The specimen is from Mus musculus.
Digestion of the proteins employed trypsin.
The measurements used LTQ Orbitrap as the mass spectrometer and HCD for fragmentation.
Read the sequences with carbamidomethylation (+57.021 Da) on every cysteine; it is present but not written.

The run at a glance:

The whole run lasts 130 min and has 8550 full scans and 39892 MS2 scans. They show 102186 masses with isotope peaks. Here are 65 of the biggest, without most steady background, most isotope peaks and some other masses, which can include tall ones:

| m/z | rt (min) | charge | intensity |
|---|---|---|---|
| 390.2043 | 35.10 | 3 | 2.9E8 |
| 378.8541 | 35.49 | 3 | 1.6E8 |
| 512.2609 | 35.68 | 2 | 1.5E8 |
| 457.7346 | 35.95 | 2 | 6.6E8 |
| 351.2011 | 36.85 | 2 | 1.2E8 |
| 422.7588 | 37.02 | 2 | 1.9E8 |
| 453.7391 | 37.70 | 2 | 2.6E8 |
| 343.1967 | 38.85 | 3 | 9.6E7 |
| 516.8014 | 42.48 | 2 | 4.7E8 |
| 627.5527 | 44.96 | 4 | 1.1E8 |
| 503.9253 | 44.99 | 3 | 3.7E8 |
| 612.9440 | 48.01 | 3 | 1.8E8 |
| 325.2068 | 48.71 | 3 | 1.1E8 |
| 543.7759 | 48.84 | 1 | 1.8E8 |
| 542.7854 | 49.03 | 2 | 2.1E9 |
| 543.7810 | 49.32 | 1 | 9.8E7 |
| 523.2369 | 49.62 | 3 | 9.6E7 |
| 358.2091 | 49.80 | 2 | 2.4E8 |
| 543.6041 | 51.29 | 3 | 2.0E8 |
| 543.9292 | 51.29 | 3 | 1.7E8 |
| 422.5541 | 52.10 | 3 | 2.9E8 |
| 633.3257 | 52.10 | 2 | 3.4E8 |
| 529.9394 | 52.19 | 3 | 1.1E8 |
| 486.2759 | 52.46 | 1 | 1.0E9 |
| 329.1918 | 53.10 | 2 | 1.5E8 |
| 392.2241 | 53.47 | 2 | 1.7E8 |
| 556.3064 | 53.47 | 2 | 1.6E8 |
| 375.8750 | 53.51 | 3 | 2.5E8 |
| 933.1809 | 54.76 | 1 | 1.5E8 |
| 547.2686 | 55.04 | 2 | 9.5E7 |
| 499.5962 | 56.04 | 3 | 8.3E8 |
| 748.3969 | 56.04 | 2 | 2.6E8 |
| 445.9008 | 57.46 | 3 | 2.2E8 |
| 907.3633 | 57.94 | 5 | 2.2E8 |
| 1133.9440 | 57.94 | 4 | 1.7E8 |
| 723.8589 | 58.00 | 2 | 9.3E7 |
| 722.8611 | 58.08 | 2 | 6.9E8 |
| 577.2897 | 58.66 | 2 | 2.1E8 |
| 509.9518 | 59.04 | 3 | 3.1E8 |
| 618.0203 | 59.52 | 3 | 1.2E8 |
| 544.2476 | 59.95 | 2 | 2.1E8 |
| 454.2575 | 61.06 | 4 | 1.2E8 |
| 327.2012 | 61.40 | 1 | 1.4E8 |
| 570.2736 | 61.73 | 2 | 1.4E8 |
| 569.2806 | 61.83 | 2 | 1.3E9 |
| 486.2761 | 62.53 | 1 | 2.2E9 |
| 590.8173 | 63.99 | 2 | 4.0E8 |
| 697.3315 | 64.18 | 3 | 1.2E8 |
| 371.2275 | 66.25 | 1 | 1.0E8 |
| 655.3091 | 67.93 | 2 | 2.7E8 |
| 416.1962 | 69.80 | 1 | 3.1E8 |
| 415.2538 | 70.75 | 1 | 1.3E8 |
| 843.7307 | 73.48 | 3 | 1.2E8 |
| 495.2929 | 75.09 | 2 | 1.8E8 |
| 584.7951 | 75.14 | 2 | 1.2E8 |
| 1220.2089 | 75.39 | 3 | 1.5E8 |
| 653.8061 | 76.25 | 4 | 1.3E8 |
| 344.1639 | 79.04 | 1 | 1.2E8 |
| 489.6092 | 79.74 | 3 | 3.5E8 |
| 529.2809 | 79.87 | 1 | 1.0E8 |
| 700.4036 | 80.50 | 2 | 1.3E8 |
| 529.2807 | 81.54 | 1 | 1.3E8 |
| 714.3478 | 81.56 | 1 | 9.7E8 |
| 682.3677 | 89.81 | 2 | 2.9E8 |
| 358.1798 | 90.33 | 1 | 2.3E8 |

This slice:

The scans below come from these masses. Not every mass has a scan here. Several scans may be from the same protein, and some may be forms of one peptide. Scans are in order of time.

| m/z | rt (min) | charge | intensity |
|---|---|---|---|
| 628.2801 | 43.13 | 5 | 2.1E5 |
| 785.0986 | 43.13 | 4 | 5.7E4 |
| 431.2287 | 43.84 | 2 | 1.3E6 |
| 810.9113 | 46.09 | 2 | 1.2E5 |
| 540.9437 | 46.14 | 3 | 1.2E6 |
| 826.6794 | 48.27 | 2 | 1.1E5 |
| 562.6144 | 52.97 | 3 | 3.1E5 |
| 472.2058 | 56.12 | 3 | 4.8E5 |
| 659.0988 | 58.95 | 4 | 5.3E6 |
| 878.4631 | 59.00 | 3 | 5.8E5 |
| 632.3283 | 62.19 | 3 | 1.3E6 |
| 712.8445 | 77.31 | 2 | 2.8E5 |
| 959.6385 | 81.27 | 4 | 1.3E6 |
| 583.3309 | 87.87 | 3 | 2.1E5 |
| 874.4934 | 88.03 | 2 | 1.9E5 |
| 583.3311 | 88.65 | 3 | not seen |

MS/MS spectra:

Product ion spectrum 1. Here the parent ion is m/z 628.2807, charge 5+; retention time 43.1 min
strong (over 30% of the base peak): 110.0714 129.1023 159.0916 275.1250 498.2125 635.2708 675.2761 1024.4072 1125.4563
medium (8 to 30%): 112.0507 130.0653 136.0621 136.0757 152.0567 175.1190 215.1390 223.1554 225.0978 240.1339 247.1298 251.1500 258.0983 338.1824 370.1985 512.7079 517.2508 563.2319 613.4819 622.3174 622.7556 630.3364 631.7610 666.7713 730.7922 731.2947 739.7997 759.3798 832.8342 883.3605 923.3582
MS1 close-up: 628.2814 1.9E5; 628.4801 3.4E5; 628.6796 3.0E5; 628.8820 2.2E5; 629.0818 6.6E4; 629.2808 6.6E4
Explained peaks: 110.07: Imm-H, 136.08: Imm-Y, 159.09: Imm-W, 175.12: y1, 223.16: internal-HL-CO, 225.10: internal-SH, 247.13: a2, 251.15: internal-HL, 275.13: b2, 338.18: y2, 370.20: b3-H2O, 498.21: y3, 512.71: y7++, 517.25: b4, 563.23: y8++, 622.32: b10++, 622.76: y9-H2O++, 630.34: b5, 631.76: y9++, 635.27: y4, 675.28: y10++, 730.79: y11-H2O++, 731.29: y11-H2O++ isotope, 739.80: y11++, 759.38: b6, 832.83: y12++, 883.36: y13++, 923.36: y6, 1024.41: y7, 1125.46: y8
Top hit: HHLELEKQNNETWESHTTCQHCYR - 0.99

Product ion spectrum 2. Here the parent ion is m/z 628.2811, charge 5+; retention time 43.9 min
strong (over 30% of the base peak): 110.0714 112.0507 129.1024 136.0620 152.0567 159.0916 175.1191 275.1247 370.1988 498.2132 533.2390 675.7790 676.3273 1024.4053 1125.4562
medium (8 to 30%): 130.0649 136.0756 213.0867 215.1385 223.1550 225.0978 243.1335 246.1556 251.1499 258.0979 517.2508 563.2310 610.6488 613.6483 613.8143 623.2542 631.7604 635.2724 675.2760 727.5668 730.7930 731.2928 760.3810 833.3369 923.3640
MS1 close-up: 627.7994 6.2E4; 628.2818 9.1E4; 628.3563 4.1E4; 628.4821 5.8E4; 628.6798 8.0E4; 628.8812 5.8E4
The same precursor as scan 1. The peaks in common include that scan's y3, y4, y6, y7, y8, y8++, y9++ and y10++.
Explained peaks: 110.07: Imm-H, 136.08: Imm-Y, 159.09: Imm-W, 175.12: y1, 215.14: internal-LE-CO, 223.16: internal-HL-CO, 225.10: internal-SH, 243.13: internal-LE, 251.15: internal-HL, 275.12: b2, 370.20: b3-H2O, 498.21: y3, 517.25: b4, 563.23: y8++, 631.76: y9++, 635.27: y4, 675.28: y10++, 730.79: y11-H2O++, 731.29: y11-H2O++ isotope, 923.36: y6, 1024.41: y7, 1125.46: y8
Top hit: HHLELEKQNNETWESHTTCQHCYR - 0.90

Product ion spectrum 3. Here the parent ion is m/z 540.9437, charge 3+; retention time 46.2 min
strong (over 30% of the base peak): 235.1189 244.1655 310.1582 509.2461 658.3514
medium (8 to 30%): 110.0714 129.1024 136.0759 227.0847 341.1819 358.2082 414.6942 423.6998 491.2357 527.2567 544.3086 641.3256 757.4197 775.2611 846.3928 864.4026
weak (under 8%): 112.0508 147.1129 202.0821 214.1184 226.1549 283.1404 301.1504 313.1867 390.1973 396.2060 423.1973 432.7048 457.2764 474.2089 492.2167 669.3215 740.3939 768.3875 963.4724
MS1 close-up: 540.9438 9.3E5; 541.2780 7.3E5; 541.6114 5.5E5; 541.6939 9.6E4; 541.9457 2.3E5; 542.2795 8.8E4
Explained peaks: 110.07: Imm-H, 129.10: y1-H2O, 147.11: y1, 202.08: internal-NS, 214.12: internal-VN, 226.15: y2-H2O, 235.12: b2, 244.17: y2, 283.14: internal-VNS-H2O, 301.15: internal-VNS, 341.18: y3-NH3, 358.21: y3, 423.20: b4, 423.70: b6-H2O++, 432.70: b6++, 457.28: y4, 492.22: b5-H2O, 544.31: y5, 641.33: y6-NH3, 658.35: y6, 740.39: y7-NH3, 757.42: y7, 846.39: b6-H2O, 864.40: b6, 963.47: b7
Top hit: HPSTSK(+226.08)VNSVNPK - 0.90

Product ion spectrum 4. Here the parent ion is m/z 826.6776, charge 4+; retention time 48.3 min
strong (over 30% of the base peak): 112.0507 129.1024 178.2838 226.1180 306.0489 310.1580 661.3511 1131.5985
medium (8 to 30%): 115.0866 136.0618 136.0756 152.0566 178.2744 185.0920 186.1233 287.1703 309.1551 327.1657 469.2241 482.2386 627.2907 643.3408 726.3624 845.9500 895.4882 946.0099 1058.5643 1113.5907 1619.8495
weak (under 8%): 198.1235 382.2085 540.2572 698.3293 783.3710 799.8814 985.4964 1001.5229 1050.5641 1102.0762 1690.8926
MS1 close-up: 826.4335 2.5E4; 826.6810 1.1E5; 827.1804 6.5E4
Explained peaks: 129.10: y1-H2O, 287.17: internal-TGK, 309.16: internal-PQT-H2O, 327.17: internal-PQT, 540.26: internal-ANK(+226.08), 627.29: internal-SANK(+226.08), 643.34: y7-H2O, 661.35: y7, 698.33: b12-NH3++, 726.36: b5, 845.95: y18++, 895.49: y19++, 946.01: y20++, 985.50: b29+++, 1001.52: y21-NH3++, 1058.56: y22++, 1102.08: y23++, 1113.59: y12-H2O, 1131.60: y12, 1619.85: y17, 1690.89: y18
Top hit: VSANK(+226.08)ATTTSPQTVATTTGKPSASKPGTGTTK via the M+1 peak - 0.40

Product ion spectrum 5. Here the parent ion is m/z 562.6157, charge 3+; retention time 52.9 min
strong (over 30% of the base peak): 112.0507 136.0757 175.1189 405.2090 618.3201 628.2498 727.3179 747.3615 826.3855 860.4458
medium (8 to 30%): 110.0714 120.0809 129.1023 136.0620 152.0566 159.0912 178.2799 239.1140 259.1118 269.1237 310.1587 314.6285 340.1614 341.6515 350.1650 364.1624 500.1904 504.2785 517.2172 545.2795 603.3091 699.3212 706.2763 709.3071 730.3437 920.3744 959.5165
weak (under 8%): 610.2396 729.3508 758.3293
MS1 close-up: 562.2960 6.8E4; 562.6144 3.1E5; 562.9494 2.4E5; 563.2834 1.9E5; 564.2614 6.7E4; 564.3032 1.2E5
Explained peaks: 110.07: Imm-H, 175.12: y1, 239.11: b2, 314.63: b5++, 340.16: b3, 364.16: b6++, 405.21: y3, 500.19: b4, 504.28: y4, 610.24: b5-H2O, 618.32: y5, 628.25: b5, 699.32: a6, 709.31: b6-H2O, 727.32: b6, 729.35: y6-H2O, 747.36: y6, 826.39: b7, 860.45: y7, 959.52: y8
Top hit: THTCQVVIENVTER - 0.99

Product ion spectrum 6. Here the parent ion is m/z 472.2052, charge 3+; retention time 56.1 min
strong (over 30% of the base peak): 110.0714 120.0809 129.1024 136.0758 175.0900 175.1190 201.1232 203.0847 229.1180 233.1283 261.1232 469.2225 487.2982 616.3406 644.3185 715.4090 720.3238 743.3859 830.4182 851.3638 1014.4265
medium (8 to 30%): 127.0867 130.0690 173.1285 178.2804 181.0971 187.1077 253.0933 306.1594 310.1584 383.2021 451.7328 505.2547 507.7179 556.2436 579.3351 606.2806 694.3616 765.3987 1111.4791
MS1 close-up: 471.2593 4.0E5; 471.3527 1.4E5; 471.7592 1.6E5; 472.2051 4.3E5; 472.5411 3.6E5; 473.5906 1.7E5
Explained peaks: 110.07: Imm-H, 136.08: Imm-Y, 175.09: a2, 175.12: y1, 203.08: b2, 233.13: internal-PY-CO, 261.12: internal-PY, 306.16: y2, 469.22: y3, 507.72: y7++, 556.24: y8++, 606.28: y4, 720.32: y5, 851.36: y6, 1014.43: y7, 1111.48: y8
Top hit: MATPYMNHYMR - 0.99

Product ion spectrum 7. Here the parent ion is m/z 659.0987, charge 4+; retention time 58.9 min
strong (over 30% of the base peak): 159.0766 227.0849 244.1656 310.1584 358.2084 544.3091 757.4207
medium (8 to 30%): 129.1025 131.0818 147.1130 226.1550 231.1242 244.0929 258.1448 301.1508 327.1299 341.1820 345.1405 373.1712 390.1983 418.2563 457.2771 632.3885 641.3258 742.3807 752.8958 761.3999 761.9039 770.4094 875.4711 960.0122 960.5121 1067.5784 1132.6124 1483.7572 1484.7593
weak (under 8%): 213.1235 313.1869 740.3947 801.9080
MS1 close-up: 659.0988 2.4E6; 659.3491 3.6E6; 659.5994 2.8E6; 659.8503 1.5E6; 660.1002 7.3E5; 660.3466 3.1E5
Relative to scan 3, the neutral mass is about 1012.56 Da heavier. Recurring here: scan 3's y1, y2, y3, y4, y5 and y7.
Explained peaks: 129.10: y1-H2O, 131.08: a2, 147.11: y1, 159.08: b2, 226.16: y2-H2O, 244.09: internal-DQ, 244.17: y2, 258.14: b3, 301.15: internal-VNS, 327.13: internal-DQT-H2O, 341.18: y3-NH3, 345.14: internal-DQT, 358.21: y3, 373.17: b4, 457.28: y4, 544.31: y5, 641.33: y6-NH3, 740.39: y7-NH3, 742.38: y12++, 752.90: b15-H2O++, 757.42: y7, 761.90: b15++, 801.91: y13-H2O++, 960.01: y16++, 960.51: y16++ isotope, 1132.61: b11-H2O, 1483.76: y12, 1484.76: y12 isotope
Top hit: TGVDQTLGLKHPSTSK(+226.08)VNSVNPK - 0.85

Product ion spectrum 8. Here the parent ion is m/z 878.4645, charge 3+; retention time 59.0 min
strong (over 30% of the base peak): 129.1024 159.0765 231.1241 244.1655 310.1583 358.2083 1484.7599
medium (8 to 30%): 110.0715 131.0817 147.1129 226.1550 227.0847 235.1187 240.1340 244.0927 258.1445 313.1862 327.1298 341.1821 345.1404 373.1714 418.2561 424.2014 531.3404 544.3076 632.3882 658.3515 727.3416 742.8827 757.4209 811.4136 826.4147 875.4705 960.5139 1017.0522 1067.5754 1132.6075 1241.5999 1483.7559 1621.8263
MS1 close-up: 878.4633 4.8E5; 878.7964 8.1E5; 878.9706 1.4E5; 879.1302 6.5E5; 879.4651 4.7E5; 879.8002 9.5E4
Explained peaks: 110.07: Imm-H, 129.10: y1-H2O, 131.08: a2, 147.11: y1, 159.08: b2, 226.16: y2-H2O, 235.12: internal-HP, 240.13: b3-H2O, 244.09: internal-DQ, 244.17: y2, 258.14: b3, 327.13: internal-DQT-H2O, 341.18: y3-NH3, 345.14: internal-DQT, 358.21: y3, 373.17: b4, 544.31: y5, 658.35: y6, 727.34: internal-PSTSK(+226.08), 757.42: y7, 826.41: internal-PSTSK(+226.08)V, 1132.61: b11-H2O, 1483.76: y12
Top hit: TGVDQTLGLKHPSTSK(+226.08)VNSVNPK - 0.35

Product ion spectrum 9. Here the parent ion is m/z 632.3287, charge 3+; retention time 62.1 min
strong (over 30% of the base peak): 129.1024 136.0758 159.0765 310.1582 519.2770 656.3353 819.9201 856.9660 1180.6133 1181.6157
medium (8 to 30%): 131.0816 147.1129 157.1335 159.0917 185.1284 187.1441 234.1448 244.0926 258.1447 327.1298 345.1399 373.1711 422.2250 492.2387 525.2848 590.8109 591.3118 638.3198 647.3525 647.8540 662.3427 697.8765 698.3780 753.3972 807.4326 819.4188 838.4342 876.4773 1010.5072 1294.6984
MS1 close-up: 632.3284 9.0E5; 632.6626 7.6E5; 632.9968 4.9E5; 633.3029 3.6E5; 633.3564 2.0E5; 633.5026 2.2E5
Against scan 7, the neutral mass is about 738.40 Da lighter. The peaks in common include scan 7's b2, b3, b4 and y1. Shifted by that mass, divided by the ion's charge: that scan's y16++ to 590.81 (y9++ here).
Explained peaks: 129.10: y1-H2O, 131.08: a2, 147.11: y1, 159.08: b2, 234.14: y2, 244.09: internal-DQ, 258.14: b3, 327.13: internal-DQT-H2O, 345.14: internal-DQT, 373.17: b4, 422.23: y4, 492.24: internal-K(+226.08)H, 519.28: y5, 525.28: internal-GLK(+226.08), 590.81: y9++, 591.31: y9++ isotope, 638.32: y6-H2O, 647.35: y10++, 656.34: y6, 662.34: internal-GLK(+226.08)H, 697.88: y11++, 698.38: y11++ isotope, 753.40: y12-NH3++, 819.42: y13++, 1010.51: y7, 1180.61: y9, 1181.62: y9 isotope
Top hit: TGVDQTLGLK(+226.08)HPSTSK - 0.90

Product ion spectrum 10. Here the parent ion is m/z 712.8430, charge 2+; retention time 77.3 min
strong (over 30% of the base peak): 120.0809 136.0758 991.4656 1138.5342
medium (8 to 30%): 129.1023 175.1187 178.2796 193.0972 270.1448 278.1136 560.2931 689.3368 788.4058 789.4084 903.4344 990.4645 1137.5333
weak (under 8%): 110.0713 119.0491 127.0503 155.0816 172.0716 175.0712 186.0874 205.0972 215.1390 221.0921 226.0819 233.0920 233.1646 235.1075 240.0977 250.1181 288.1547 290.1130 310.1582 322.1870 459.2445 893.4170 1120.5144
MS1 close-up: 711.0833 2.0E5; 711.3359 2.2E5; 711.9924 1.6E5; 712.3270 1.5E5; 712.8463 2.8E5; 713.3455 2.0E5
Explained peaks: 110.07: Imm-H, 120.08: Imm-F, 175.07: b2, 175.12: y1, 270.14: b3-H2O, 288.15: b3, 322.19: y2, 459.24: y3, 560.29: y4, 689.34: y5, 788.41: y6, 903.43: y7, 990.46: y8, 1120.51: y9-NH3, 1137.53: y9
Top hit: SSIFSDVETHFR - 0.99

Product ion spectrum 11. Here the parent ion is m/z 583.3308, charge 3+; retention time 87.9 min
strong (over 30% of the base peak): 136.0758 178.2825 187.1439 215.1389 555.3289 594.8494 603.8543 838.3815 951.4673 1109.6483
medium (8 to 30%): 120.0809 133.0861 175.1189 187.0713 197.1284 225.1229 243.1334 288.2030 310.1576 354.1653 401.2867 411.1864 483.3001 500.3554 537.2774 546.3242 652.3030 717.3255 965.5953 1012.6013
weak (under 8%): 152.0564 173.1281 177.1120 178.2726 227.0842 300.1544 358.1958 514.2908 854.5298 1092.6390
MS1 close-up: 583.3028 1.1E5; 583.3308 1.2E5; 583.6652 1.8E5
Explained peaks: 175.12: y1, 187.07: internal-EG, 215.14: a2, 225.12: b2-H2O, 243.13: b2, 288.20: y2, 300.15: internal-LEG, 354.17: b3-H2O, 401.29: y3, 411.19: b4-H2O, 500.36: y4, 546.32: y8-H2O++, 555.33: y8++, 594.85: y9-H2O++, 603.85: y9++, 854.53: y5, 1012.60: y7, 1109.65: y8
Top hit: ELEGLPPGTK(+226.08)VIIR - 0.90

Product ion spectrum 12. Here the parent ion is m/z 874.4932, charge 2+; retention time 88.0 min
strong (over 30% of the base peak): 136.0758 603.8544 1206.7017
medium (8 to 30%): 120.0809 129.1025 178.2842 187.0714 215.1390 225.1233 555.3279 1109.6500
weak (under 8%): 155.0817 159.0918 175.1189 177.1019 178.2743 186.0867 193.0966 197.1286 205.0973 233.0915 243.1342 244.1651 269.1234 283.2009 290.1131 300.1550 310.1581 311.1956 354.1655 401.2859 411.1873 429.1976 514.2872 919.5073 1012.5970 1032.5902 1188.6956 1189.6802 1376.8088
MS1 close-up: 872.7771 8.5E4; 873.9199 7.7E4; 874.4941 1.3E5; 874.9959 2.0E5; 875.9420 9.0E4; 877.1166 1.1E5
The same neutral mass as scan 11, in a different charge state and at about the same time. Recurring here: that scan's b2, y1, y3, y7, y8, y8++ and y9++.
Explained peaks: 155.08: internal-PG, 175.12: y1, 187.07: internal-EG, 215.14: a2, 225.12: b2-H2O, 243.13: b2, 300.16: internal-LEG, 354.17: b3-H2O, 401.29: y3, 411.19: b4-H2O, 429.20: b4, 555.33: y8++, 603.85: y9++, 1012.60: y7, 1109.65: y8, 1188.70: y9-H2O, 1189.68: y9-NH3, 1206.70: y9, 1376.81: y11
Top hit: ELEGLPPGTK(+226.08)VIIR - 0.85

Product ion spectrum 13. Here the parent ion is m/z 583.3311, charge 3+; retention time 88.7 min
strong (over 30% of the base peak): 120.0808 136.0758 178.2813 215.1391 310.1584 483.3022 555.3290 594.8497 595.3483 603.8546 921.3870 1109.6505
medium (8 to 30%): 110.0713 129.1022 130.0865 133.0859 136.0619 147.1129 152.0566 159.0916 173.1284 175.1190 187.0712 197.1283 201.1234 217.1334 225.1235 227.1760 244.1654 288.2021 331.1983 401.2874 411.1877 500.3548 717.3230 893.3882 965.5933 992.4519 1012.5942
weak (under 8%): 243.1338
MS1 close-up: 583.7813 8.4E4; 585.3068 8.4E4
Same neutral mass as scan 12, at another charge. Recurring here: that scan's b2, y1, y3, y7, y8, y8++ and y9++.
Explained peaks: 175.12: y1, 215.14: a2, 225.12: b2-H2O, 243.13: b2, 288.20: y2, 401.29: y3, 411.19: b4-H2O, 500.35: y4, 555.33: y8++, 594.85: y9-H2O++, 595.35: y9-H2O++ isotope, 603.85: y9++, 1012.59: y7, 1109.65: y8
Top hit: ELEGLPPGTK(+226.08)VIIR - 0.85

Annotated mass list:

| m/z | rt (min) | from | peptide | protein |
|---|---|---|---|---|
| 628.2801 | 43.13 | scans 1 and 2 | HHLELEKQNNETWESHTTCQHCYR | Znf280c |
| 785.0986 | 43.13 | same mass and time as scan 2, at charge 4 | HHLELEKQNNETWESHTTCQHCYR | Znf280c |
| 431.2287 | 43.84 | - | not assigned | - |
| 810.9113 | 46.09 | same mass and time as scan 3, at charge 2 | HPSTSK(+226.08)VNSVNPK | Znf280c |
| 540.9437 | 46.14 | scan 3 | HPSTSK(+226.08)VNSVNPK | Znf280c |
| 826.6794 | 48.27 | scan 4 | VSANK(+226.08)ATTTSPQTVATTTGKPSASKPGTGTTK via the M+1 peak (only a guess) | Znf280c, if the peptide is right |
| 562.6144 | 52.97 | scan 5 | THTCQVVIENVTER | Znf280c |
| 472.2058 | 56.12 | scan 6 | MATPYMNHYMR | Znf280c |
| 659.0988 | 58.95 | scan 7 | TGVDQTLGLKHPSTSK(+226.08)VNSVNPK | Znf280c |
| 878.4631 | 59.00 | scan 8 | TGVDQTLGLKHPSTSK(+226.08)VNSVNPK (only a guess) | Znf280c, if the peptide is right |
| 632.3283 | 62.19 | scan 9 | TGVDQTLGLK(+226.08)HPSTSK | Znf280c |
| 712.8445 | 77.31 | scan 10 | SSIFSDVETHFR | Znf280c |
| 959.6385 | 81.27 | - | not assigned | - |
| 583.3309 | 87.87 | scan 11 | ELEGLPPGTK(+226.08)VIIR | Znf280c |
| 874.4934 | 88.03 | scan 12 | ELEGLPPGTK(+226.08)VIIR | Znf280c |
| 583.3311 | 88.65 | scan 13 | ELEGLPPGTK(+226.08)VIIR | Znf280c |

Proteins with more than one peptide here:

- Scans 1, 2, 3, 5, 6, 7, 9, 10, 11, 12 and 13: 8 peptides of Zinc finger protein 280C (Znf280c, Q6P3Y5). These scans cover residues 171-193, 344-367, 429-440, 460-470, 507-520 and 716-729 of its 742 residues. Scans 4 and 8 may belong here too.